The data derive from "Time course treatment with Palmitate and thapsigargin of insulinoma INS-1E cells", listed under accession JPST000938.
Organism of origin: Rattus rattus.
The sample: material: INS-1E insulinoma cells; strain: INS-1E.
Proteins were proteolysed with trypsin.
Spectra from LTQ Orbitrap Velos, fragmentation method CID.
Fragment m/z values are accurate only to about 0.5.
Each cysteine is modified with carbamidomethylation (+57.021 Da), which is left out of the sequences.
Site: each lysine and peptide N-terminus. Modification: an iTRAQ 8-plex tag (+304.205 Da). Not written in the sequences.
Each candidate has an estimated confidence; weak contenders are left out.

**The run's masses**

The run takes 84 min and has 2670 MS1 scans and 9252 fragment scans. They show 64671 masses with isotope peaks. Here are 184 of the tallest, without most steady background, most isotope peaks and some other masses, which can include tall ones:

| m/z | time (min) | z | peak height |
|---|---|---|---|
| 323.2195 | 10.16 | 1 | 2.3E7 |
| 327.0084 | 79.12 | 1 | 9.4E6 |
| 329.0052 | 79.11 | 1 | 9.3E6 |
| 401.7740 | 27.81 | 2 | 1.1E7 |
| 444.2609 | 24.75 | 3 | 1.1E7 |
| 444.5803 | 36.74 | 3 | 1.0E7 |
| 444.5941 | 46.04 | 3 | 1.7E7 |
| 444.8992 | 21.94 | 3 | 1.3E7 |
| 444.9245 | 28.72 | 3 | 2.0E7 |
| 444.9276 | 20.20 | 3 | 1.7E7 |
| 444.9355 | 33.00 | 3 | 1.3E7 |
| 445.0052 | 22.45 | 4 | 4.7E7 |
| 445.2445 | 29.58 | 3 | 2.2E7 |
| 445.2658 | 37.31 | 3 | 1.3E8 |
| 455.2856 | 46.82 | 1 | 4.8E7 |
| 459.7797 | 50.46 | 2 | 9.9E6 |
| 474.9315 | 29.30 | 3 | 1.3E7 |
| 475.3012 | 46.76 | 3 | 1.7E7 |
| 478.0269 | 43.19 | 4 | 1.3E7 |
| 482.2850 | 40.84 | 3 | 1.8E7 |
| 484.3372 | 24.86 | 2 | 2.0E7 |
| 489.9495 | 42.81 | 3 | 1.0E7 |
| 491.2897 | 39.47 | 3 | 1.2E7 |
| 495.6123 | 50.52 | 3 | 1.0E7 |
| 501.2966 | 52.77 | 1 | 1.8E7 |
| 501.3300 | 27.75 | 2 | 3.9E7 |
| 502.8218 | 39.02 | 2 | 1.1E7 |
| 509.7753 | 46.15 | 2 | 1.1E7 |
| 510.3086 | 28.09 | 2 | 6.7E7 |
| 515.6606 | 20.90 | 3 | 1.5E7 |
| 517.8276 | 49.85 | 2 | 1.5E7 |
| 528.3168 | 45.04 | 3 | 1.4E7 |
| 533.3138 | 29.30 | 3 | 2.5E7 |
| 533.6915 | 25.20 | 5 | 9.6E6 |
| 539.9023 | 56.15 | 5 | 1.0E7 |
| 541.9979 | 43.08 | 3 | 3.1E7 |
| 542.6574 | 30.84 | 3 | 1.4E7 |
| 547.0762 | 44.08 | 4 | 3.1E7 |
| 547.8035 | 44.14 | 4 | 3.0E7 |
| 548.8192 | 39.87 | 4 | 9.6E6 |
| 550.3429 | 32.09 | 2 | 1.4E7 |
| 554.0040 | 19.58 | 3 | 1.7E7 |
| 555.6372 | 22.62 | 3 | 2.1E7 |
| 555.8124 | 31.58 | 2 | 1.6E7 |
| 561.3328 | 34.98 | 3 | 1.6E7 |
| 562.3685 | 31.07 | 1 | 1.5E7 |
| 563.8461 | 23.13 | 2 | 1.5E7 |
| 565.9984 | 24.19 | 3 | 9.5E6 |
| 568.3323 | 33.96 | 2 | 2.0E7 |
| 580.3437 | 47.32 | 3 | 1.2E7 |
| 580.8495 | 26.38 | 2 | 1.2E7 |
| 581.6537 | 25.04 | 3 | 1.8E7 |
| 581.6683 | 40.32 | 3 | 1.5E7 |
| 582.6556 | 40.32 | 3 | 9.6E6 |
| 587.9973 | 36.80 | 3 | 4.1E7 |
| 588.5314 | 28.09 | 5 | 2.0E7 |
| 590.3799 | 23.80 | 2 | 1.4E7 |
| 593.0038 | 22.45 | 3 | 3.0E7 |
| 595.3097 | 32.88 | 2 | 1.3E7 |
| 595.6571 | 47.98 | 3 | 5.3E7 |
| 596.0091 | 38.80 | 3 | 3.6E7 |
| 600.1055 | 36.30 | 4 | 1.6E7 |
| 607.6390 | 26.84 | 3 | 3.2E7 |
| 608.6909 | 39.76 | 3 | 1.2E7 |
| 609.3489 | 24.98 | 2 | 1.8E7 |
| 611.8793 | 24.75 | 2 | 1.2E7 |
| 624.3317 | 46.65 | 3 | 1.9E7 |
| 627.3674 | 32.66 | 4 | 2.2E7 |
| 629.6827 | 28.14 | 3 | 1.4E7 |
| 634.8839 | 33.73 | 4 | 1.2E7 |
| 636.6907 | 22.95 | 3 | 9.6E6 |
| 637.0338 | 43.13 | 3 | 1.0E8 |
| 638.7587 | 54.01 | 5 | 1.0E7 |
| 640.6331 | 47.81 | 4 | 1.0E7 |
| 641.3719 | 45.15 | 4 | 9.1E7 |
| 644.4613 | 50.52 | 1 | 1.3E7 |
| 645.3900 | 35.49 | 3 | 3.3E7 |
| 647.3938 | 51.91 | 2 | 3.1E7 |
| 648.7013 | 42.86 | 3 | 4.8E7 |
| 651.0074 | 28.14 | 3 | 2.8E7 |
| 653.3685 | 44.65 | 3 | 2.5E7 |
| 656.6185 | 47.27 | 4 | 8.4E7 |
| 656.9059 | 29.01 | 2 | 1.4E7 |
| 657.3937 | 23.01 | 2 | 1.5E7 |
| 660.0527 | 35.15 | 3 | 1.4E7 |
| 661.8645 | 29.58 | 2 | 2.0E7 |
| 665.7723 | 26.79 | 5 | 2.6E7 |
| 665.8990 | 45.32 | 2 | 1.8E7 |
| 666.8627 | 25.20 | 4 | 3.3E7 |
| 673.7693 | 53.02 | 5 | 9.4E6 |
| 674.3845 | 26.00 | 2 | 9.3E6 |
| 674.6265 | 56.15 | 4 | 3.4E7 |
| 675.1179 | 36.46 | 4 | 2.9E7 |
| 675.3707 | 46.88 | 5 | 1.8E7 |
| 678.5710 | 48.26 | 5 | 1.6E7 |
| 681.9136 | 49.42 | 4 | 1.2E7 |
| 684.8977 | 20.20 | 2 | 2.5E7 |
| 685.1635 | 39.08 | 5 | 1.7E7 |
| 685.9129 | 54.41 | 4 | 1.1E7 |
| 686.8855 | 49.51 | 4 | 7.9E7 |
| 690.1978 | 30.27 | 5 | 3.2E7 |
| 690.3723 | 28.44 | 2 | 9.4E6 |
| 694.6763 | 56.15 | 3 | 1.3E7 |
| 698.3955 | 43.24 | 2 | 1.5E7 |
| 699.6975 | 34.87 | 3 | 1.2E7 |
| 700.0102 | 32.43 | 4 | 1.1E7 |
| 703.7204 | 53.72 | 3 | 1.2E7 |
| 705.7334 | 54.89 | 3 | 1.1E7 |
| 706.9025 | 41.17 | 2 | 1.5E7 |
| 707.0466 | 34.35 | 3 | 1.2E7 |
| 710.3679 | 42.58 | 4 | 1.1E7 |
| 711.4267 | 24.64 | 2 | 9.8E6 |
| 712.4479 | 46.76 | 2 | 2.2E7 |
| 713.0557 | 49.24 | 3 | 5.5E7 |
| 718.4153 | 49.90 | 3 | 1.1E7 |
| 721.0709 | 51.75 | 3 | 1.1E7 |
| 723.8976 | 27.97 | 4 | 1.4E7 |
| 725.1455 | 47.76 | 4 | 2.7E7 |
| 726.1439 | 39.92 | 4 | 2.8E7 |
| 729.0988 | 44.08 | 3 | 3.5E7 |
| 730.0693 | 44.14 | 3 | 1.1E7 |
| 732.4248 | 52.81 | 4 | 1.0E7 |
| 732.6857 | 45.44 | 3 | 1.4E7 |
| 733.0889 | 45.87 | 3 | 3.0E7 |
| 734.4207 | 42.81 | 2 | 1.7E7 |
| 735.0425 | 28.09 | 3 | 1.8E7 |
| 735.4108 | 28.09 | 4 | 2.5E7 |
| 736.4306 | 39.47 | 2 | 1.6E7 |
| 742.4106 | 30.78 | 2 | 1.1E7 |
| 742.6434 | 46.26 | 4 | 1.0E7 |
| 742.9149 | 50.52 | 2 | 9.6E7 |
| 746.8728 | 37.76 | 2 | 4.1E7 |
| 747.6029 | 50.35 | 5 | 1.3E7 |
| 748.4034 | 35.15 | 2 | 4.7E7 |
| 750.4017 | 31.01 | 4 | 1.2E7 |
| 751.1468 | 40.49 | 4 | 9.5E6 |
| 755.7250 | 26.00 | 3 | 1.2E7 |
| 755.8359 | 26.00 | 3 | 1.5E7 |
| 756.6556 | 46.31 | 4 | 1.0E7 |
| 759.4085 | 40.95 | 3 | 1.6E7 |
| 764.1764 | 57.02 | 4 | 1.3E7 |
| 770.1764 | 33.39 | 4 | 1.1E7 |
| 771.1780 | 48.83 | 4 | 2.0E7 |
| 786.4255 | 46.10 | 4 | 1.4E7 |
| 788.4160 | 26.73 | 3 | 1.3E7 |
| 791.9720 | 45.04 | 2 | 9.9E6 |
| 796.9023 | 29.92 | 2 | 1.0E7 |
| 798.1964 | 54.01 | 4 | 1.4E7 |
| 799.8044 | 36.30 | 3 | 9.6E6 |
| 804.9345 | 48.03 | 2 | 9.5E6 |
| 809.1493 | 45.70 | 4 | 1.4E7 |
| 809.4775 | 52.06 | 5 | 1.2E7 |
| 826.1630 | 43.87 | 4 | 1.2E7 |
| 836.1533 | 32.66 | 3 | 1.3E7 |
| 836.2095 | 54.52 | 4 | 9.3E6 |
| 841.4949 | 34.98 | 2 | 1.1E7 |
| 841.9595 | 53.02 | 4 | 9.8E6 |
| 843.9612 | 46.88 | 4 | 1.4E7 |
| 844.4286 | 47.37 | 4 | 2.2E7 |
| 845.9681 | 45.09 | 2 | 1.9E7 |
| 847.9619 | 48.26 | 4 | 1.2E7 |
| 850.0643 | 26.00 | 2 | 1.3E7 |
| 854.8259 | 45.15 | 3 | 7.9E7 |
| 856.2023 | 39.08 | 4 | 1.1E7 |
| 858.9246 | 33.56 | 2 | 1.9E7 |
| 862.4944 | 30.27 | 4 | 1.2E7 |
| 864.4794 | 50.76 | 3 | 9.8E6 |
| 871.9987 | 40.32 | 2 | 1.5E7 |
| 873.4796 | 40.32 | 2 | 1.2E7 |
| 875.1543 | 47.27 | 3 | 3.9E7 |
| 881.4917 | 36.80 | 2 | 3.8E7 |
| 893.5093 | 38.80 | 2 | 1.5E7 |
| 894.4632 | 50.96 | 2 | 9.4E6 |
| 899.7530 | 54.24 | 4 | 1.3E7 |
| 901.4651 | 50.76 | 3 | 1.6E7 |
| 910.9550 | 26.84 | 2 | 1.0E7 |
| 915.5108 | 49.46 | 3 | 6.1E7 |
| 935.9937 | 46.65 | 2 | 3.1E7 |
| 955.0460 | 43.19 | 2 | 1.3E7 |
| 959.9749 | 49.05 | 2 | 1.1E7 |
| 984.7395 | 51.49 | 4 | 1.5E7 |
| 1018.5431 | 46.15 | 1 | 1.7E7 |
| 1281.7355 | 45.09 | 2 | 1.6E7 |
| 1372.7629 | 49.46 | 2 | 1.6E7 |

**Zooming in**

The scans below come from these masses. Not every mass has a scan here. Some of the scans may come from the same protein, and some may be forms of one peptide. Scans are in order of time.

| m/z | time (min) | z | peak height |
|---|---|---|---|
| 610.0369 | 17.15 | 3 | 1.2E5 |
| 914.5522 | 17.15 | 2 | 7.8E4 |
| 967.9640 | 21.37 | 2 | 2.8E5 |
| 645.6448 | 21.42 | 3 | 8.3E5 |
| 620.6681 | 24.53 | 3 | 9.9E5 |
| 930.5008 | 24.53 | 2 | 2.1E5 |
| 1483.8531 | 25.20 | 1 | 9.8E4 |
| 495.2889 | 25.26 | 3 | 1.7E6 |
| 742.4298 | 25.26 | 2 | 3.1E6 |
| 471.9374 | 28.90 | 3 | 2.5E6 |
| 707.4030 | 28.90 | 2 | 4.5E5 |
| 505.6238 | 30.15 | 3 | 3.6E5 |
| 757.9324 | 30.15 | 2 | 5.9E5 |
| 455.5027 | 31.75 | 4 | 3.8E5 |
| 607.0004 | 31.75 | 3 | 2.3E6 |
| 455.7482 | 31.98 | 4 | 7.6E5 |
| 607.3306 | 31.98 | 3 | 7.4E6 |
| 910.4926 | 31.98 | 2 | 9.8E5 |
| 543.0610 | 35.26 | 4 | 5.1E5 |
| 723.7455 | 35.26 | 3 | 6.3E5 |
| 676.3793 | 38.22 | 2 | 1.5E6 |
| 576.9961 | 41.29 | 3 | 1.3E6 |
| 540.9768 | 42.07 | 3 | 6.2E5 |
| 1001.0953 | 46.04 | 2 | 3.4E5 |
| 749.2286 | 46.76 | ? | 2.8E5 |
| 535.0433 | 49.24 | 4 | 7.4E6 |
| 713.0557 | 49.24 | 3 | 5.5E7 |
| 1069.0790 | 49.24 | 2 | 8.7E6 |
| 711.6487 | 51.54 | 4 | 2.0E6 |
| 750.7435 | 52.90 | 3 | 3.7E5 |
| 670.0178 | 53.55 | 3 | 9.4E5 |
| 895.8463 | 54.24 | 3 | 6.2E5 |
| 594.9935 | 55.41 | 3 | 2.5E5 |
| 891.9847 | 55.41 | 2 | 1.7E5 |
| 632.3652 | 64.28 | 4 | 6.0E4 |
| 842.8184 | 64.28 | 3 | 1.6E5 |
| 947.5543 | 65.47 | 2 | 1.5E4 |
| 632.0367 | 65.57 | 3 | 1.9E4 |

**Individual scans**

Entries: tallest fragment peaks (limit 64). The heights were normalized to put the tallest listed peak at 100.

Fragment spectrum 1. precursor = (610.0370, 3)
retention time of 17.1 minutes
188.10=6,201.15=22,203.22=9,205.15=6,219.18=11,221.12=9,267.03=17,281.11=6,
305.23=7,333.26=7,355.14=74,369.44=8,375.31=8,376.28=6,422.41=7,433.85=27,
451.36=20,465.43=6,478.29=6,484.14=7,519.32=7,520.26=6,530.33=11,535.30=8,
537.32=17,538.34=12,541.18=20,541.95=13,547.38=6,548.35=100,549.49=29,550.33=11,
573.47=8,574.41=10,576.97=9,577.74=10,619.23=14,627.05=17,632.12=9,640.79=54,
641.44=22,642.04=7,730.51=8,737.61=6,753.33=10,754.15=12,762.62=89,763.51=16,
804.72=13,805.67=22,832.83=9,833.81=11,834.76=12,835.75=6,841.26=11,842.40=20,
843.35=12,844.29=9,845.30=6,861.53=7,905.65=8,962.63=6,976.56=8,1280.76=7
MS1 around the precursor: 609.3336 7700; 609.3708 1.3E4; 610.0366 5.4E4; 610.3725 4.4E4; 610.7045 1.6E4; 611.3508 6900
Assigned peaks: 369.44: b1²⁺, 433.85: b2²⁺, 451.36: y1, 530.33: y2-H2O, 537.32: y7-H2O²⁺, 541.18: b4²⁺, 548.35: y2, 549.49: y2 isotope, 619.23: y3, 632.12: b6-H2O²⁺, 640.79: b6²⁺, 737.61: b1, 861.53: y5, 962.63: y6, 1280.76: b6
First choice: KETNQAPK (99%)

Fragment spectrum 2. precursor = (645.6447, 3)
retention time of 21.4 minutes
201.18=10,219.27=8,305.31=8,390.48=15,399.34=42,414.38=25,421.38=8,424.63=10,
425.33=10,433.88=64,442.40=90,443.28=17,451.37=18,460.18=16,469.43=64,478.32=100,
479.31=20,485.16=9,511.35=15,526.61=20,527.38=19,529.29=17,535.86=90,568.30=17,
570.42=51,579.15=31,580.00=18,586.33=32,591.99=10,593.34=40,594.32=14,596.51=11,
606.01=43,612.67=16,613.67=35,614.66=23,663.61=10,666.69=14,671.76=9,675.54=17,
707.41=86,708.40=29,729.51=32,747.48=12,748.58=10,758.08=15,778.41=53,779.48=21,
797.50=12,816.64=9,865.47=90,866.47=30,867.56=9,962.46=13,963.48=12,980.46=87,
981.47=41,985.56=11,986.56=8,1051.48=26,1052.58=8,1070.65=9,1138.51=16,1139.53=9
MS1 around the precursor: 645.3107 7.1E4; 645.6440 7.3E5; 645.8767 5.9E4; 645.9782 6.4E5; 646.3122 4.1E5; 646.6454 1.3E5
Assigned peaks: 399.34: b5²⁺, 414.38: a1, 421.38: y3, 442.40: b1, 443.28: b1 isotope, 478.32: y4, 479.31: y4 isotope, 511.35: b2-H2O, 529.29: b2, 535.86: b8²⁺, 568.30: b3-H2O, 579.15: b9²⁺, 586.33: b3, 593.34: y5, 594.32: y5 isotope, 606.01: b10-H2O²⁺, 671.76: b11²⁺, 675.54: y13²⁺, 707.41: y6, 708.40: y6 isotope, 729.51: b12²⁺, 747.48: y15²⁺, 758.08: b13²⁺, 778.41: y7, 797.50: b5, 865.47: y8, 866.47: y8 isotope, 962.46: y9-H2O, 980.46: y9, 981.47: y9 isotope, 1051.48: y10, 1070.65: b8, 1138.51: y11, 1139.53: y11 isotope
First choice: HSGPNSADSANDGFVR (99%)

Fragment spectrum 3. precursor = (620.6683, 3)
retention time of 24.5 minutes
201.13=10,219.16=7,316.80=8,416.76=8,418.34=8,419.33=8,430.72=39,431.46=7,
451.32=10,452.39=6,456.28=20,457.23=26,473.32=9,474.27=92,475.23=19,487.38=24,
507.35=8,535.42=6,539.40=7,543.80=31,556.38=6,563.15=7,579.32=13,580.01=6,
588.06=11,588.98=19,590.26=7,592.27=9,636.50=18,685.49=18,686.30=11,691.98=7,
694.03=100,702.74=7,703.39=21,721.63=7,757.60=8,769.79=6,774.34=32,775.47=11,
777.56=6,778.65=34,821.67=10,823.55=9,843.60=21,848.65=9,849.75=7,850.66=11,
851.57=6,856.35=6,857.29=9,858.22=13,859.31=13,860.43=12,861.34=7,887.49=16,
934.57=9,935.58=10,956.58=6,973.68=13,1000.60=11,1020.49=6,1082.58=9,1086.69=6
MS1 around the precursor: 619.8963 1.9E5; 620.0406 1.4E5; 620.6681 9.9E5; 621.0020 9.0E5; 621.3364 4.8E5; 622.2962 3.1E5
Assigned peaks: 316.80: b3²⁺, 419.33: b1, 430.72: b5²⁺, 456.28: y4-H2O, 457.23: y4-NH3, 474.27: y4, 475.23: y4 isotope, 487.38: b6²⁺, 543.80: b7²⁺, 556.38: y10-H2O²⁺, 579.32: b8²⁺, 636.50: b9²⁺, 694.03: b10²⁺, 703.39: y6, 721.63: y13²⁺, 774.34: y7, 775.47: y7 isotope, 777.56: b12-H2O²⁺, 843.60: b13²⁺ or b5-NH3, 887.49: y8, 956.58: b6-NH3, 973.68: b6, 1000.60: y9, 1086.69: b7
First choice: NGRVEIIANDQGNR (99%)

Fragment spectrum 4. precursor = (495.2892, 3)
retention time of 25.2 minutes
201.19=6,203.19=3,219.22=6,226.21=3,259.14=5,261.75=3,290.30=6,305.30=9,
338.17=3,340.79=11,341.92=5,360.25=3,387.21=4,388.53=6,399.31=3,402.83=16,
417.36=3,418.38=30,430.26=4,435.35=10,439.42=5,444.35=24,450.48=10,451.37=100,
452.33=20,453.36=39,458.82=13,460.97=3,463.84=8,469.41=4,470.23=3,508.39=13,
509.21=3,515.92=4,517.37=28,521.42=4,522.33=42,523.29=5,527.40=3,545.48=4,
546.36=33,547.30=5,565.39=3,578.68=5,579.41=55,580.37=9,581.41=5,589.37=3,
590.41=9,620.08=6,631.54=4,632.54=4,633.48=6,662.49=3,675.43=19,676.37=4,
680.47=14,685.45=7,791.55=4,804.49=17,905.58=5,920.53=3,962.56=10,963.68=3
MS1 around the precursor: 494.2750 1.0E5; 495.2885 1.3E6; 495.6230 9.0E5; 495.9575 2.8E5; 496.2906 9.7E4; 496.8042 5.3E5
Assigned peaks: 226.21: y1²⁺, 261.75: y2²⁺, 340.79: y4²⁺, 402.83: b4²⁺, 418.38: b1, 444.35: b5-H2O²⁺, 451.37: y1, 452.33: y1 isotope, 453.36: b5²⁺, 508.39: b7-H2O²⁺, 517.37: b7²⁺, 522.33: y2, 523.29: y2 isotope, 546.36: b2, 547.30: b2 isotope, 579.41: y3, 580.37: y3 isotope, 662.49: y4-H2O, 675.43: b3, 676.37: b3 isotope, 680.47: y4, 791.55: y5-H2O, 804.49: b4, 905.58: b5, 920.53: y6-H2O, 962.56: b6, 963.68: b6 isotope
First choice: LQEETGAK (90%); IEQETQK (5%)
The evidence is split between these peptides.

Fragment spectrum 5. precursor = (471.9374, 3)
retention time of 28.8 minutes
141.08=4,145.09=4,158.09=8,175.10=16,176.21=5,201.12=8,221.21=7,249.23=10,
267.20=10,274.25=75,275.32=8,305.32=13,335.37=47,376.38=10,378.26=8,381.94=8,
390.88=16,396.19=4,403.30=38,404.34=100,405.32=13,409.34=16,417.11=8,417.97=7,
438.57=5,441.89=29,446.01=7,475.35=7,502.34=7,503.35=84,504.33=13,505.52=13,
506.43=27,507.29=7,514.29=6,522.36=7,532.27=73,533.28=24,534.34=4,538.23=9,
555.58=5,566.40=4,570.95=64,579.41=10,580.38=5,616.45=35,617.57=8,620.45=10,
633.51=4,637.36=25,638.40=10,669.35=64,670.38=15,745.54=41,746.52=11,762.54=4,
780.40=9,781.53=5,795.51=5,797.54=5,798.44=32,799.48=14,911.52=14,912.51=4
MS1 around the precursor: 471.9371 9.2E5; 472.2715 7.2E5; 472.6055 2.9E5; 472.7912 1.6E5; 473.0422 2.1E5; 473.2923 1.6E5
Assigned peaks: 175.10: y1, 274.25: y2, 335.37: y5²⁺, 376.38: a1, 390.88: y6-H2O²⁺, 403.30: y3, 404.34: b1, 405.32: b1 isotope, 441.89: b5²⁺, 475.35: a2, 503.35: b2, 504.33: b2 isotope, 514.29: y4-H2O, 532.27: y4, 533.28: y4 isotope, 570.95: b7²⁺, 616.45: b3, 617.57: b3 isotope, 620.45: b8²⁺, 669.35: y5, 670.38: y5 isotope, 745.54: b4, 746.52: b4 isotope, 780.40: y6-H2O, 781.53: y6-H2O isotope, 798.44: y6, 799.48: y6 isotope, 911.52: y7, 912.51: y7 isotope
First choice: VVLEHEEVR (99%)

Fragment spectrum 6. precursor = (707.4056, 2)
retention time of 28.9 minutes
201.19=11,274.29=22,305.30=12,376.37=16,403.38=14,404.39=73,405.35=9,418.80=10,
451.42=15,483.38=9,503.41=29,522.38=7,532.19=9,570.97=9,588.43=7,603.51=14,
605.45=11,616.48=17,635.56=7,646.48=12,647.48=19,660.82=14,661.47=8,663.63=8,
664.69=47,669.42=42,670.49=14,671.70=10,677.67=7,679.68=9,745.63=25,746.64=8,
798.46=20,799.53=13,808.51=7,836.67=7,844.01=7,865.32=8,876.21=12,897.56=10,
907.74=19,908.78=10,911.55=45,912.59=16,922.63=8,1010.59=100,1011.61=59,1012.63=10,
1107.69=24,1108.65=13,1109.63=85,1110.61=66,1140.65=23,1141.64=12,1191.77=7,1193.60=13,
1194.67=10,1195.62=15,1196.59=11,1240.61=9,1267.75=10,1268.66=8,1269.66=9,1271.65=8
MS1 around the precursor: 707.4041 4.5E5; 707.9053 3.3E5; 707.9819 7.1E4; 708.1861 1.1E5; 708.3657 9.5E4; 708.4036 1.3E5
Same neutral mass as scan 5, at another charge and at about the same time. Recurring here: that scan's b3, b4, b7²⁺, y2, y3, y5, y6 and y7.
Assigned peaks: 274.29: y2, 376.37: a1, 403.38: y3, 404.39: b1, 405.35: b1 isotope, 503.41: b2, 570.97: b7²⁺, 588.43: a3, 616.48: b3, 669.42: y5, 670.49: y5 isotope, 745.63: b4, 746.64: b4 isotope, 798.46: y6, 799.53: y6 isotope, 911.55: y7, 912.59: y7 isotope, 1010.59: y8, 1140.65: b7, 1141.64: b7 isotope
First choice: VVLEHEEVR (99%)

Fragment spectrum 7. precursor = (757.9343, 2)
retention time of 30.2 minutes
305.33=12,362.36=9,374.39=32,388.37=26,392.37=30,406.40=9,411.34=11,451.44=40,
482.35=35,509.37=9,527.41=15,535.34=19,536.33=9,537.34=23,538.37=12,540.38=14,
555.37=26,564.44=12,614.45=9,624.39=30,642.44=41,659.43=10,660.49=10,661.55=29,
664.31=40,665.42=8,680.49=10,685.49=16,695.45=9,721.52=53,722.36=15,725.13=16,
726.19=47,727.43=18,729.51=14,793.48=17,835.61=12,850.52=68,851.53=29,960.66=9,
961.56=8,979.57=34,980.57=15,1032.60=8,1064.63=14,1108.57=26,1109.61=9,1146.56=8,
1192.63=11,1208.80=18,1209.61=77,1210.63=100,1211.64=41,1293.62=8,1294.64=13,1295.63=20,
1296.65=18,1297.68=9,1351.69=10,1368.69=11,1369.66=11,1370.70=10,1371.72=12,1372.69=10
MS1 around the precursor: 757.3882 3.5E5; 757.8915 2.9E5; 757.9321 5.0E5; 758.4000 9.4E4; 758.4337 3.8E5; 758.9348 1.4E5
Assigned peaks: 392.37: b1, 451.44: y1, 527.41: a2, 537.34: b2-H2O, 555.37: b2, 564.44: y2, 614.45: a3, 624.39: b3-H2O, 642.44: b3, 661.55: y3, 960.66: y6, 1064.63: b7
First choice: SYSDPPLK (98%)

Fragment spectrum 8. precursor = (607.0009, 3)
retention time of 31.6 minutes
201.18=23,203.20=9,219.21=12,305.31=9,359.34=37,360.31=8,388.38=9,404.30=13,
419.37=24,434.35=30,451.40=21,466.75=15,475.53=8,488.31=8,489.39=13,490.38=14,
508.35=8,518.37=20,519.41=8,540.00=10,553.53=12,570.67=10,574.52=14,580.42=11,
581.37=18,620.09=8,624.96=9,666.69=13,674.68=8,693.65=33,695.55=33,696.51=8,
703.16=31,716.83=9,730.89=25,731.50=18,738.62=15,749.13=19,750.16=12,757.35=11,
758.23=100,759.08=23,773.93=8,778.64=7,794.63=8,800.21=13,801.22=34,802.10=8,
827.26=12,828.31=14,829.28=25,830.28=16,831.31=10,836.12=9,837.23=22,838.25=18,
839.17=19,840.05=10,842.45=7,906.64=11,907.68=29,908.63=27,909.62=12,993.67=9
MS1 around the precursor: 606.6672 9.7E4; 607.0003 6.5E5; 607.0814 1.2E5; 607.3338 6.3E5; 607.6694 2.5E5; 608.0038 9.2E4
Assigned peaks: 359.34: y3, 360.31: y3 isotope, 434.35: b1, 488.31: y4, 489.39: y6²⁺, 581.37: b2, 620.09: y8²⁺, 666.69: b6²⁺, 693.65: y9²⁺, 730.89: b7²⁺, 842.45: b4
First choice: EFFNGKEPSR (95%)

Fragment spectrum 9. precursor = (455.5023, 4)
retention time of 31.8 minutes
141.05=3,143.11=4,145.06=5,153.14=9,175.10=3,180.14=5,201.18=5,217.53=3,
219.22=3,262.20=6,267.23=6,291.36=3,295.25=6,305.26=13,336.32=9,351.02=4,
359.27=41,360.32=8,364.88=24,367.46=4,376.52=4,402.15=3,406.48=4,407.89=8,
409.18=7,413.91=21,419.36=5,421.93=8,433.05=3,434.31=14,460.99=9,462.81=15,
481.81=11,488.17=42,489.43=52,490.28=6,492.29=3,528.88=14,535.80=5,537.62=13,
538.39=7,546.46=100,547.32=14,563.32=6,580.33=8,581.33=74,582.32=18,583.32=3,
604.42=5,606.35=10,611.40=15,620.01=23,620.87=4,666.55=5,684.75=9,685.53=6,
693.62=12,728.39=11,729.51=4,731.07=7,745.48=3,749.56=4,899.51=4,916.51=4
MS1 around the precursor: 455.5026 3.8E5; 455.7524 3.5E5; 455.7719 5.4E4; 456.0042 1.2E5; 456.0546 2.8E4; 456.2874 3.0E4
The same neutral mass as scan 8, at another charge and at about the same time. Shared peaks include scan 8's b2, b6²⁺, b7²⁺, y3, y4, y6²⁺, y8²⁺ and y9²⁺.
Assigned peaks: 175.10: y1, 180.14: y3²⁺, 262.20: y2, 359.27: y3, 360.32: y3 isotope, 364.88: y7³⁺ or b3²⁺, 413.91: y8³⁺, 434.31: b1, 460.99: y5²⁺, 462.81: y9³⁺, 488.17: y4, 489.43: y6²⁺, 546.46: y7²⁺, 563.32: b2-H2O, 581.33: b2, 582.32: b2 isotope, 620.01: y8²⁺, 666.55: b6²⁺, 693.62: y9²⁺, 728.39: b3, 729.51: b3 isotope, 731.07: b7²⁺, 899.51: b5
First choice: EFFNGKEPSR (99%)

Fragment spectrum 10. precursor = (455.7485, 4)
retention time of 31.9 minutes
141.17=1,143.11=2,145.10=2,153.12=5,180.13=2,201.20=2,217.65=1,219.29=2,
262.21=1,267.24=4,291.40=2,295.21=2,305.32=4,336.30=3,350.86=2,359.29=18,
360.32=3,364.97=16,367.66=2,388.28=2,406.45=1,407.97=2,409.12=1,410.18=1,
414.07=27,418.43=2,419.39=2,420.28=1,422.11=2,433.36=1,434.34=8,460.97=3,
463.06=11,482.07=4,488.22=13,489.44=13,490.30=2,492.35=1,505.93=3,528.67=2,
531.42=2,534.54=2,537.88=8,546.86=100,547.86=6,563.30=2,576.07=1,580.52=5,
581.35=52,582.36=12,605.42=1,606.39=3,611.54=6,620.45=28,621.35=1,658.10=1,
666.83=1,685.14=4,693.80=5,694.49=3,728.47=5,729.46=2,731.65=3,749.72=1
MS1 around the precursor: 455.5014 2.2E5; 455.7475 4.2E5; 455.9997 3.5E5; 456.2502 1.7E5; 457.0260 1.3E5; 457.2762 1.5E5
Against scan 8, the neutral mass is about 0.98 Da heavier. The peaks in common include that scan's b1, b2, y3, y4 and y8²⁺.
Assigned peaks: 180.13: y3²⁺, 359.29: y3, 360.32: y3 isotope, 364.97: y7³⁺ or b3²⁺, 414.07: y8³⁺, 434.34: b1, 460.97: y5²⁺, 463.06: y9³⁺, 488.22: y4, 537.88: y7-H2O²⁺, 546.86: y7²⁺, 581.35: b2, 582.36: b2 isotope, 620.45: y8²⁺, 728.47: b3, 729.46: b3 isotope, 731.65: b7²⁺
First choice: EFFN[Deamidated]GKEPSR (98%)

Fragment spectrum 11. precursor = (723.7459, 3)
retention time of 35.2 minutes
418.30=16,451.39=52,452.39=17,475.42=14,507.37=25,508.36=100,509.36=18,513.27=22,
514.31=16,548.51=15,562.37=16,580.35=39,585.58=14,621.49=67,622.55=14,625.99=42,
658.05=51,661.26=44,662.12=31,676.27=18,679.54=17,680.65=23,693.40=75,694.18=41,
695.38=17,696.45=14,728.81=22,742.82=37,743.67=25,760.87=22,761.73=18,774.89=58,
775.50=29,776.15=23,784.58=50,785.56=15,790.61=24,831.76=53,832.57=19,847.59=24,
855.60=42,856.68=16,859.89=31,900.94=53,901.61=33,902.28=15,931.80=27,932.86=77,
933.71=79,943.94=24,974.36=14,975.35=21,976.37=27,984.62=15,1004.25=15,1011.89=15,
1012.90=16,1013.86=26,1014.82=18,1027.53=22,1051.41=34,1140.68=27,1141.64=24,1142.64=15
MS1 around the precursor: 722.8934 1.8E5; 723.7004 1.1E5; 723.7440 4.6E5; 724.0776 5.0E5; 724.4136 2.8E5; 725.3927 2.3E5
Assigned peaks: 451.39: y1, 507.37: b3²⁺, 508.36: y2, 509.36: y2 isotope, 621.49: y3, 622.55: y3 isotope, 658.05: b6²⁺, 693.40: b7²⁺, 774.89: b8²⁺, 784.58: y4, 785.56: y4 isotope, 831.76: b9²⁺, 855.60: y5, 856.68: y5 isotope, 859.89: y10²⁺ or b10²⁺, 984.62: y6
First choice: M[Oxidation]KETAEAYLGK (99%)

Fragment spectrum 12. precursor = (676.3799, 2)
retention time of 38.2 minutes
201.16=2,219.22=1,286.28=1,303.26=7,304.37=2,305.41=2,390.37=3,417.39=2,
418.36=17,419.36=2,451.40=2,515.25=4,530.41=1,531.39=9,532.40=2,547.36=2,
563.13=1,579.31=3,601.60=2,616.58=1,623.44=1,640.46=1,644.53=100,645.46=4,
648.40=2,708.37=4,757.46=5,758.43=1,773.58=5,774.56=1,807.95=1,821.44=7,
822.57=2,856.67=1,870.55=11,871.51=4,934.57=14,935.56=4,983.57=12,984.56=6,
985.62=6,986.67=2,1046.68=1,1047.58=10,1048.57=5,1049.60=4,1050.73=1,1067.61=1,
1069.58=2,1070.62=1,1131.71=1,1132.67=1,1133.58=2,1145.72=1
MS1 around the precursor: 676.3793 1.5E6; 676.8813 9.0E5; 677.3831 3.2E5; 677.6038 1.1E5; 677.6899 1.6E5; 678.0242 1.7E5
Assigned peaks: 303.26: y2, 390.37: a1, 418.36: b1, 419.36: b1 isotope, 531.39: b2, 532.40: b2 isotope, 579.31: y4, 644.53: b3, 645.46: b3 isotope, 708.37: y5, 773.58: b4, 774.56: b4 isotope, 821.44: y6, 822.57: y6 isotope, 934.57: y7, 935.56: y7 isotope, 1049.60: b6, 1050.73: b6 isotope
First choice: LLIEM[Oxidation]EQR (99%)

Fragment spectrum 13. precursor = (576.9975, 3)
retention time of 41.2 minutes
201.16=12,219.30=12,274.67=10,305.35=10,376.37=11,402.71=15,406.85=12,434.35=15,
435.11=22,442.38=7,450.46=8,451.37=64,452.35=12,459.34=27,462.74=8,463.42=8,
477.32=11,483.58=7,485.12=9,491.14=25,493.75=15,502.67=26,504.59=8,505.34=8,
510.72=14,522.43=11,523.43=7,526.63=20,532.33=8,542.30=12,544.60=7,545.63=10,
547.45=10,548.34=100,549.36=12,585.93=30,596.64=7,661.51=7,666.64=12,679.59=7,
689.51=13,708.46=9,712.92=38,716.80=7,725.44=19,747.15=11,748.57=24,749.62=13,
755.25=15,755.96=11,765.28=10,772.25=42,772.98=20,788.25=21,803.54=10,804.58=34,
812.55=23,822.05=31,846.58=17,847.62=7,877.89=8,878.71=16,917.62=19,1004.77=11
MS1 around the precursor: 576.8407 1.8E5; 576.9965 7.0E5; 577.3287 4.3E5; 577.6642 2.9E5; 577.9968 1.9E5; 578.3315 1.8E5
Assigned peaks: 376.37: b1, 402.71: b5²⁺, 406.85: y4²⁺, 434.35: y1-NH3, 450.46: b6-H2O²⁺, 451.37: y1, 452.35: y1 isotope, 459.34: b2-H2O or b6²⁺, 463.42: y5²⁺, 477.32: b2, 547.45: y2-H2O, 548.34: a3 or y2-NH3, 661.51: a4, 689.51: b4, 708.46: y3-NH3, 725.44: y3, 804.58: b5, 812.55: y4, 917.62: b6, 1004.77: b7
First choice: ATVLDLSCNK (90%)

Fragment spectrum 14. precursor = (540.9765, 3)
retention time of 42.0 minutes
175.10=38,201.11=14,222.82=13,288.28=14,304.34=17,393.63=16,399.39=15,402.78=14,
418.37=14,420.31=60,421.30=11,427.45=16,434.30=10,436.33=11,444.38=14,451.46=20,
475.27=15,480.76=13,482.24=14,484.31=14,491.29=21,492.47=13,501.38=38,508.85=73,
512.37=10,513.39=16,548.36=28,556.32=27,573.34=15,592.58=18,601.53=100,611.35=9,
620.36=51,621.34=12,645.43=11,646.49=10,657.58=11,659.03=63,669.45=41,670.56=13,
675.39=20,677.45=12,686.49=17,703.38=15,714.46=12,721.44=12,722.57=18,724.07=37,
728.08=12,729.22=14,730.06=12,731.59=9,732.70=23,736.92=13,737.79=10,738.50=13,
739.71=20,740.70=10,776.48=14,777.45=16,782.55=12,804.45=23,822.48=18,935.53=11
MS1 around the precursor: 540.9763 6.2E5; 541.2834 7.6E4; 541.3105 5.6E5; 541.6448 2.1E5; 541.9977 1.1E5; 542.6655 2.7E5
Assigned peaks: 175.10: y1, 222.82: y3²⁺, 420.31: b1, 421.30: b1 isotope, 444.38: y3, 491.29: b2, 501.38: y8²⁺, 556.32: y4-NH3, 573.34: y4, 601.53: y10²⁺, 620.36: b3, 621.34: b3 isotope, 686.49: y5, 703.38: b4-H2O, 721.44: b4, 724.07: b10²⁺, 804.45: b5-H2O, 822.48: b5, 935.53: b6
First choice: DAETTLLELRR (99%)

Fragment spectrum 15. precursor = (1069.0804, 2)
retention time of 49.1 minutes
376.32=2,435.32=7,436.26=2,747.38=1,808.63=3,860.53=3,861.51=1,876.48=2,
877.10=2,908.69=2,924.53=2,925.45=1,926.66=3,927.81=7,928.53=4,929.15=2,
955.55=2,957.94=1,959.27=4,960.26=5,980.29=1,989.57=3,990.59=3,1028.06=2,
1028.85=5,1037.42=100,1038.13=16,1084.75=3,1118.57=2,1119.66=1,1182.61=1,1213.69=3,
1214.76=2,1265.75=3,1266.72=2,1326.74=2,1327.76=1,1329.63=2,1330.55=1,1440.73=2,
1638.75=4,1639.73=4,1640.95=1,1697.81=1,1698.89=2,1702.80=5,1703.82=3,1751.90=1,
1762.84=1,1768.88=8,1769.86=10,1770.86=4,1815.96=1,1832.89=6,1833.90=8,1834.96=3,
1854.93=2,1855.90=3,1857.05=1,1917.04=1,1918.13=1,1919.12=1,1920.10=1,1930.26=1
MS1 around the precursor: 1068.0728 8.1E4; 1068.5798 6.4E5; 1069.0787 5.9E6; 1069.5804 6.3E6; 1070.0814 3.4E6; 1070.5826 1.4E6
Assigned peaks: 376.32: b1, 435.32: y3, 436.26: y3 isotope, 808.63: b2, 1084.75: b4, 1213.69: b5, 1214.76: b5 isotope, 1329.63: y10, 1330.55: y10 isotope, 1702.80: b9, 1703.82: b9 isotope
First choice: AKFEELNM[Oxidation]DLFR (90%)

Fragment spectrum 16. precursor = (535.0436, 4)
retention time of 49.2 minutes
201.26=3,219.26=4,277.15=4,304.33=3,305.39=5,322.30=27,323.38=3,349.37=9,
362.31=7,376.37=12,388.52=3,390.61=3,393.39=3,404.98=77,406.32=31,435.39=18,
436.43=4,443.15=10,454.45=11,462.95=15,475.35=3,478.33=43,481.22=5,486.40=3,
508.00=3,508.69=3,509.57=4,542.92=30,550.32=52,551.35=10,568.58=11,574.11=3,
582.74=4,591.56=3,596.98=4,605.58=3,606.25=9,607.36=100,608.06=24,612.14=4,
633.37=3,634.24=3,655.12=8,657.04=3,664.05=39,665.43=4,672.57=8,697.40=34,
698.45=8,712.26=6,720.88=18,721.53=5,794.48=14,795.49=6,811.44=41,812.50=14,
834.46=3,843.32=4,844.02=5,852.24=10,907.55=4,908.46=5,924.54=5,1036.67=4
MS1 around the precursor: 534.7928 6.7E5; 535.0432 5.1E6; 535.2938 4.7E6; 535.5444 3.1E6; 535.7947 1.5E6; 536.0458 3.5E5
Assigned peaks: 304.33: y2-H2O, 322.30: y2, 349.37: y5²⁺, 376.37: b1, 404.98: b2²⁺, 406.32: y6²⁺, 435.39: y3, 436.43: y3 isotope, 462.95: y7²⁺, 478.33: b3²⁺, 542.92: b4²⁺, 550.32: y4, 551.35: y4 isotope, 607.36: b5²⁺, 655.12: b6-H2O²⁺, 664.05: b6²⁺, 665.43: y10²⁺, 697.40: y5, 698.45: y5 isotope, 720.88: b7²⁺, 794.48: b8²⁺ or y6-NH3, 811.44: y6, 812.50: y6 isotope, 852.24: b9²⁺, 907.55: y7-NH3, 924.54: y7
First choice: AKFEELNM[Oxidation]DLFR (99%)

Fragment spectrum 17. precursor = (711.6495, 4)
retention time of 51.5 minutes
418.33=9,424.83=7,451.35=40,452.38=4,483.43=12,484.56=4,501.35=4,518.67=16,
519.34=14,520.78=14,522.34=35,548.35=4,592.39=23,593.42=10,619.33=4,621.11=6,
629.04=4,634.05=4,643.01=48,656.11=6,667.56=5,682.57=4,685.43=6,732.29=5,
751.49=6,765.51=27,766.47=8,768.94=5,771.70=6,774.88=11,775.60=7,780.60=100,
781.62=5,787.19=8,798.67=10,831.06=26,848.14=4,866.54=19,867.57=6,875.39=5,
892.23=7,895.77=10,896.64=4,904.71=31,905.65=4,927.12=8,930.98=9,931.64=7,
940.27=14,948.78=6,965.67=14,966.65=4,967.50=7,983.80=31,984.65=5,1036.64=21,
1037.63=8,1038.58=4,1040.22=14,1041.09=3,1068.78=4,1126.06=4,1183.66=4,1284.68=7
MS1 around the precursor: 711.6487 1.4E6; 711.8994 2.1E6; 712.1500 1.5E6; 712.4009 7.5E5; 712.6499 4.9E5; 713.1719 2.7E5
Assigned peaks: 418.33: b1, 451.35: y1, 452.38: y1 isotope, 483.43: b6²⁺, 501.35: b2-H2O, 519.34: b2, 520.78: y12³⁺, 522.34: y2, 592.39: b8²⁺, 593.42: y3, 643.01: b9²⁺, 667.56: y10²⁺, 685.43: b4-H2O, 765.51: y5, 766.47: y5 isotope, 780.60: y12²⁺, 831.06: y13²⁺, 866.54: b5, 867.57: b5 isotope, 904.71: y14²⁺, 927.12: b14²⁺, 940.27: y15²⁺, 965.67: b6, 966.65: b6 isotope, 983.80: b15²⁺, 1036.64: b7, 1037.63: b7 isotope, 1040.22: b16²⁺, 1068.78: b17²⁺, 1126.06: b18²⁺, 1183.66: b8, 1284.68: b9
First choice: ITPSYVAFTPEGERLIGDAAK (99%)

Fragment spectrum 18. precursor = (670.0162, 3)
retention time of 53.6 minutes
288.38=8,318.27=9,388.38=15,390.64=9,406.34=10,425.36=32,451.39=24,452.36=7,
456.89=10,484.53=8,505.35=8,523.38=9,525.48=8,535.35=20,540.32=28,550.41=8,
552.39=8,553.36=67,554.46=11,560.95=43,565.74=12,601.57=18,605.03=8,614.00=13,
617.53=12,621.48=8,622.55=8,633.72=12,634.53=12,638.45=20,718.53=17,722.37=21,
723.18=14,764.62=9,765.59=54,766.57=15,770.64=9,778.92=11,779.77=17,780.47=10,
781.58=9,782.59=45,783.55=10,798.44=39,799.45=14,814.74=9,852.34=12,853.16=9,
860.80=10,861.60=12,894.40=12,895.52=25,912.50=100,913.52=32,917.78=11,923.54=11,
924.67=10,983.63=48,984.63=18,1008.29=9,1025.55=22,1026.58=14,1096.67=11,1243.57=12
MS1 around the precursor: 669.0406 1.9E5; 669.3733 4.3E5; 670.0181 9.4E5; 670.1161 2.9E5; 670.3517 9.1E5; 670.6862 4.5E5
Assigned peaks: 288.38: y2, 406.34: b1, 425.36: y3, 456.89: y7²⁺, 525.48: a2, 535.35: b2-H2O or y12³⁺, 540.32: y4, 553.36: b2, 554.46: b2 isotope, 622.55: y9²⁺, 638.45: a3, 765.59: b4, 766.57: b4 isotope, 780.47: y6-H2O, 798.44: y6, 799.45: y6 isotope, 912.50: y7, 913.52: y7 isotope, 917.78: b12²⁺, 983.63: b5, 984.63: b5 isotope, 1025.55: y8, 1026.58: y8 isotope, 1096.67: b6, 1243.57: y9
First choice: TFLVW[Dioxidation]INEEDHLR (90%)

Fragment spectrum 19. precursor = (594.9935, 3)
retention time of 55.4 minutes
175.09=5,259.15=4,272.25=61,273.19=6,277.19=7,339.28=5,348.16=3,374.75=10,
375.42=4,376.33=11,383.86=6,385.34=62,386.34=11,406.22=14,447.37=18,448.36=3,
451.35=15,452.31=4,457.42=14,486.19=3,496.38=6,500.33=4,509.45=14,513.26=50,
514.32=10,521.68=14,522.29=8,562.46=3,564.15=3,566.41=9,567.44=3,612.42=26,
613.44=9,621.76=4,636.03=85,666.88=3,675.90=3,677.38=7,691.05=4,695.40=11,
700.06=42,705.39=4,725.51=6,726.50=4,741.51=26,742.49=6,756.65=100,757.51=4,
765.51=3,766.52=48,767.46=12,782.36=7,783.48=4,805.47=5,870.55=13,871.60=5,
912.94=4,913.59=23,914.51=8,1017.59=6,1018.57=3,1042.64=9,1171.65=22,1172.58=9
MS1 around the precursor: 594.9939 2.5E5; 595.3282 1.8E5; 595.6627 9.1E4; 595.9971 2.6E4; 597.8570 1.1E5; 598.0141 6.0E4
Assigned peaks: 175.09: y1, 272.25: y2, 376.33: b1, 385.34: y3, 386.34: y3 isotope, 447.37: b2, 457.42: b6²⁺, 496.38: y4-NH3, 500.33: y8-H2O²⁺, 509.45: y8²⁺, 513.26: y4, 514.32: y4 isotope, 521.68: b7²⁺, 566.41: a3, 612.42: y5, 613.44: y5 isotope, 636.03: b9²⁺, 677.38: b4-H2O, 691.05: b10-H2O²⁺, 695.40: b4 or y12-H2O²⁺, 700.06: b10²⁺, 741.51: y6, 742.49: y6 isotope, 756.65: b11²⁺, 766.52: b5, 767.46: b5 isotope, 870.55: y7, 871.60: y7 isotope, 913.59: b6, 914.51: b6 isotope, 1017.59: y8, 1018.57: y8 isotope, 1042.64: b7, 1171.65: b8, 1172.58: b8 isotope
First choice: AAFTAFEEVQLPR (99%)

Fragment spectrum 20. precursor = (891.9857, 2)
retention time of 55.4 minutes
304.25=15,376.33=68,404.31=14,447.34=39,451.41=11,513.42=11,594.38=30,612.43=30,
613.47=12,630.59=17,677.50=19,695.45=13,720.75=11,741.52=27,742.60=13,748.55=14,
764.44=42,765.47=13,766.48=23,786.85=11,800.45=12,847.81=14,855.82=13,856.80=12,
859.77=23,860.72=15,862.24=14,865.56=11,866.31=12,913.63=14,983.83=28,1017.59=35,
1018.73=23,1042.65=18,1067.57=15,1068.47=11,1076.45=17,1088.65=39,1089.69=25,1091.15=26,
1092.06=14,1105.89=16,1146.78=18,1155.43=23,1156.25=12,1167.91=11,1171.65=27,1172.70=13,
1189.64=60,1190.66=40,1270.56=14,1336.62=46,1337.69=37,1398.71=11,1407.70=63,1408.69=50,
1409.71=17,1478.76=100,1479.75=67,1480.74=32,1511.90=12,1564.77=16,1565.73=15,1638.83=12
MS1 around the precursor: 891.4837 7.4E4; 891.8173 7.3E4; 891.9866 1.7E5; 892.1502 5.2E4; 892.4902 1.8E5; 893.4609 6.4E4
The same neutral mass as scan 19, in a different charge state and at about the same time. Shared peaks include scan 19's b5, b6, b7, b8, y4, y5, y6 and y8.
Assigned peaks: 376.33: b1, 447.34: b2, 513.42: y4, 594.38: b3, 612.43: y5, 613.47: y5 isotope, 677.50: b4-H2O, 695.45: b4, 741.52: y6, 742.60: y6 isotope, 748.55: b5-H2O, 766.48: b5, 913.63: b6, 1017.59: y8, 1018.73: y8 isotope, 1042.65: b7, 1088.65: y9, 1089.69: y9 isotope, 1171.65: b8, 1172.70: b8 isotope, 1189.64: y10, 1190.66: y10 isotope, 1336.62: y11, 1337.69: y11 isotope, 1398.71: b10, 1407.70: y12, 1408.69: y12 isotope, 1511.90: b11
First choice: AAFTAFEEVQLPR (99%)

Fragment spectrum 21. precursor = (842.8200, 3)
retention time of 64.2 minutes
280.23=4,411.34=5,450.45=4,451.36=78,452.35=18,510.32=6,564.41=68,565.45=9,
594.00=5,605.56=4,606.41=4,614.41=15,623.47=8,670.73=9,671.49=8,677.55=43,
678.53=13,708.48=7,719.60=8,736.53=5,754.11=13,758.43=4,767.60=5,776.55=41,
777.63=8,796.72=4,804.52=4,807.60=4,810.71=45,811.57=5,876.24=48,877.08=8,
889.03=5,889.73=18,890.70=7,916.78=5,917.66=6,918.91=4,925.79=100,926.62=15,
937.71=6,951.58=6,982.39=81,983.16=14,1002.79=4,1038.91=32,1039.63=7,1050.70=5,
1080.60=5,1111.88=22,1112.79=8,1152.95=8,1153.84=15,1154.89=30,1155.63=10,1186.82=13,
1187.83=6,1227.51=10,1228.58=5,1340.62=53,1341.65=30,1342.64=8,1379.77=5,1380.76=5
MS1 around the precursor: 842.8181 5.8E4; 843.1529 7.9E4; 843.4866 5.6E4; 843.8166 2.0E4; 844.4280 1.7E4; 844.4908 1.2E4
Assigned peaks: 451.36: y1, 564.41: y2, 565.45: y2 isotope, 594.00: y8²⁺, 614.41: b8²⁺, 670.73: b9²⁺, 677.55: y3, 678.53: y3 isotope, 708.48: b4, 719.60: b10²⁺, 754.11: b11-H2O²⁺, 776.55: y4, 777.63: y4 isotope, 804.52: b5-H2O, 810.71: b12-H2O²⁺, 876.24: b13²⁺, 889.73: y5, 890.70: y5 isotope, 925.79: b14²⁺, 951.58: b6, 982.39: b15²⁺, 1002.79: y6, 1038.91: b16²⁺, 1080.60: b7, 1186.82: y8, 1187.83: y8 isotope, 1227.51: b8, 1228.58: b8 isotope, 1340.62: b9, 1341.65: b9 isotope
First choice: FGAQNEEM[Oxidation]LPSILVLLK (99%)

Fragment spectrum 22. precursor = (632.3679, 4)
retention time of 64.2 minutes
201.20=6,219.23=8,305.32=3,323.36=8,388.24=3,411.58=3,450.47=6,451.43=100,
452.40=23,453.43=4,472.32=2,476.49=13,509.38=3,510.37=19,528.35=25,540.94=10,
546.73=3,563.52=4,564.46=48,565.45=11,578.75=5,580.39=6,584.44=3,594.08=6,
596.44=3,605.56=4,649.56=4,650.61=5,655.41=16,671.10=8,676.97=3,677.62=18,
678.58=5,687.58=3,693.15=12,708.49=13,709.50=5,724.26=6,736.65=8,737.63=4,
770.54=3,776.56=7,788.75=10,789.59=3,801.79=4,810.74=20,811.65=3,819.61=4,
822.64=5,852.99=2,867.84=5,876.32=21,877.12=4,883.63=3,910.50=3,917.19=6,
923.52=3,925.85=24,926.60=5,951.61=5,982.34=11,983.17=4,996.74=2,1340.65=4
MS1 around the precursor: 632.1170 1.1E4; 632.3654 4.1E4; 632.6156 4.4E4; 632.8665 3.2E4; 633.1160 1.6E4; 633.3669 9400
The same neutral mass as scan 21, at another charge and at about the same time. Shared peaks include scan 21's b13²⁺, b14²⁺, b15²⁺, y1, y2, y3, y4 and y8²⁺.
Assigned peaks: 451.43: y1, 476.49: b6²⁺, 509.38: b2, 540.94: b7²⁺, 564.46: y2, 565.45: y2 isotope, 580.39: b3, 594.08: y8²⁺, 650.61: y9²⁺, 671.10: b9²⁺, 677.62: y3, 678.58: y3 isotope, 708.49: b4, 709.50: b4 isotope, 724.26: y10²⁺, 776.56: y4, 788.75: y11²⁺, 810.74: b12-H2O²⁺, 819.61: b12²⁺, 822.64: b5, 852.99: y12²⁺, 876.32: b13²⁺, 923.52: a6, 925.85: b14²⁺, 951.61: b6, 982.34: b15²⁺, 1340.65: b9
First choice: FGAQNEEM[Oxidation]LPSILVLLK (99%)

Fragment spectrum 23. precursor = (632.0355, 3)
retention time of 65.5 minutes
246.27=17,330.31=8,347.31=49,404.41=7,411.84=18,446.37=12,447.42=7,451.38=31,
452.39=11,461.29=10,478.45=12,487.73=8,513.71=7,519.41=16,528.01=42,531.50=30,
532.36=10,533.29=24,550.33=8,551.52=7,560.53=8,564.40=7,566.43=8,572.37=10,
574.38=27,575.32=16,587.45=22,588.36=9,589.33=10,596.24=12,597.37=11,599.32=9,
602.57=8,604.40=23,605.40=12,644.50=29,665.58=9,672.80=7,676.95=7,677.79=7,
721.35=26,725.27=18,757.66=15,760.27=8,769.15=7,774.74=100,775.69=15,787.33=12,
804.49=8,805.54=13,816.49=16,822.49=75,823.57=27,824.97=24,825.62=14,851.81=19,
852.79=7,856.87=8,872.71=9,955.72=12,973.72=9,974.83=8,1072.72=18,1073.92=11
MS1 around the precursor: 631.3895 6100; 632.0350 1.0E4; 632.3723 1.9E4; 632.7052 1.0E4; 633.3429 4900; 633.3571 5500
Assigned peaks: 246.27: y2, 330.31: y3-NH3, 347.31: y3, 411.84: y7²⁺, 446.37: y4, 461.29: y8²⁺, 528.01: b7-H2O²⁺, 531.50: b2, 532.36: b2 isotope, 560.53: y10-H2O²⁺, 574.38: y5, 587.45: b8²⁺, 644.50: b3, 721.35: y6, 725.27: b10²⁺, 757.66: b4, 774.74: b11²⁺, 804.49: y7-H2O, 822.49: y7, 823.57: y7 isotope, 824.97: b12²⁺, 851.81: b13-H2O²⁺, 872.71: b5, 955.72: b6-H2O, 973.72: b6, 1072.72: b7
First choice: LLLLDTVTM[Oxidation]QVTAR (99%)

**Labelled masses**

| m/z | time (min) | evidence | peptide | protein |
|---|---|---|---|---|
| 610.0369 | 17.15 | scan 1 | KETNQAPK | Lrrc59 |
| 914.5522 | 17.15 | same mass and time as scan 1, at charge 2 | KETNQAPK | Lrrc59 |
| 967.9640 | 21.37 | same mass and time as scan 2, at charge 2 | HSGPNSADSANDGFVR | Hnrnpf |
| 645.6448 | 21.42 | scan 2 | HSGPNSADSANDGFVR | Hnrnpf |
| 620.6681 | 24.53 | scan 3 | NGRVEIIANDQGNR | Hspa5 |
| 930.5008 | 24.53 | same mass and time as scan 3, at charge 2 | NGRVEIIANDQGNR | Hspa5 |
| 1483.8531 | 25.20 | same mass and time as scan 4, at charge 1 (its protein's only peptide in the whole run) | LQEETGAK | Khdrbs1 (or a close relative) (rests on one peptide) |
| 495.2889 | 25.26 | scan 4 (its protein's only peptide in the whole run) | LQEETGAK | Khdrbs1 (or a close relative) (rests on one peptide) |
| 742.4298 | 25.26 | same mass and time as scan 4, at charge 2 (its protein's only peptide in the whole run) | LQEETGAK | Khdrbs1 (or a close relative) (rests on one peptide) |
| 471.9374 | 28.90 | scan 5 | VVLEHEEVR | Copg1 |
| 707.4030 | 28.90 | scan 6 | VVLEHEEVR | Copg1 |
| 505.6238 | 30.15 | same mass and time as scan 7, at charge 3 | SYSDPPLK | Hnrnpf |
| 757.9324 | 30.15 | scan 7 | SYSDPPLK | Hnrnpf |
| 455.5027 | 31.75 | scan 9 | EFFNGKEPSR | Hspa5 |
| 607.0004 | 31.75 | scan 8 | EFFNGKEPSR | Hspa5 |
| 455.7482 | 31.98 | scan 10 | EFFN[Deamidated]GKEPSR | Hspa5 |
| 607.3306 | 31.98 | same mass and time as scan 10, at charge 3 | EFFN[Deamidated]GKEPSR | Hspa5 |
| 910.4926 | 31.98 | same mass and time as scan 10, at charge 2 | EFFN[Deamidated]GKEPSR | Hspa5 |
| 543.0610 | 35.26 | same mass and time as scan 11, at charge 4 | M[Oxidation]KETAEAYLGK | Hspa5 |
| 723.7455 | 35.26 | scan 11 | M[Oxidation]KETAEAYLGK | Hspa5 |
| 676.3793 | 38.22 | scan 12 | LLIEM[Oxidation]EQR | Ckb |
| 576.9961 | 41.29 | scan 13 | ATVLDLSCNK | Lrrc59 |
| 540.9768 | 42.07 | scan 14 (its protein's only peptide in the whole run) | DAETTLLELRR | Krt18 (or a close relative) (rests on one peptide) |
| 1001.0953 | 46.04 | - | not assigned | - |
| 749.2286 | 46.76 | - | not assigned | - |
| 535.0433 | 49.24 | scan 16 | AKFEELNM[Oxidation]DLFR | Hspa5 |
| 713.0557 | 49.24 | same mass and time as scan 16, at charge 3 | AKFEELNM[Oxidation]DLFR | Hspa5 |
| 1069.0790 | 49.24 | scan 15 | AKFEELNM[Oxidation]DLFR | Hspa5 |
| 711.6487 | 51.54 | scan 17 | ITPSYVAFTPEGERLIGDAAK | Hspa5 |
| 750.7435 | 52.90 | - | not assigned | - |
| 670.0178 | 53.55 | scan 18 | TFLVW[Dioxidation]INEEDHLR | Ckb |
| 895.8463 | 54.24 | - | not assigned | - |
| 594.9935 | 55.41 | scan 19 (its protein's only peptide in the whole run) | AAFTAFEEVQLPR | Ccdc124 (rests on one peptide) |
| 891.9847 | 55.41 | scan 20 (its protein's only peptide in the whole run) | AAFTAFEEVQLPR | Ccdc124 (rests on one peptide) |
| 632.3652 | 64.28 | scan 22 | FGAQNEEM[Oxidation]LPSILVLLK | Copg1 |
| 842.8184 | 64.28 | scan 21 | FGAQNEEM[Oxidation]LPSILVLLK | Copg1 |
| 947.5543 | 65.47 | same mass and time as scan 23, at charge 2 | LLLLDTVTM[Oxidation]QVTAR | Copg1 |
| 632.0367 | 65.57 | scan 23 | LLLLDTVTM[Oxidation]QVTAR | Copg1 |

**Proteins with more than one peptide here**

- Scans 1 and 13: 2 peptides of Leucine-rich repeat-containing protein 59 (Lrrc59, Q5RJR8, Rattus norvegicus). These scans cover residues 41-50 and 219-226 of its 307 residues.
- Scans 2 and 7: 2 peptides of Heterogeneous nuclear ribonucleoprotein F (Hnrnpf, Q794E4, Rattus norvegicus). These scans cover residues 99-114 and 193-200 of its 415 residues.
- Scans 3, 8, 9, 10, 11, 15, 16 and 17: 5 peptides of Endoplasmic reticulum chaperone BiP (Hspa5, P06761, Rattus norvegicus). These scans cover residues 47-81, 153-163, 325-336 and 377-386 of its 654 residues.
- Scans 5, 6, 21, 22 and 23: 3 peptides of Coatomer subunit gamma-1 (Copg1, Q4AEF8, Rattus norvegicus). These scans cover residues 480-488, 498-514 and 846-859 of its 874 residues.
- Scans 12 and 18: 2 peptides of Creatine kinase B-type (Ckb, P07335, Rattus norvegicus). These scans cover residues 224-236 and 359-366 of its 381 residues.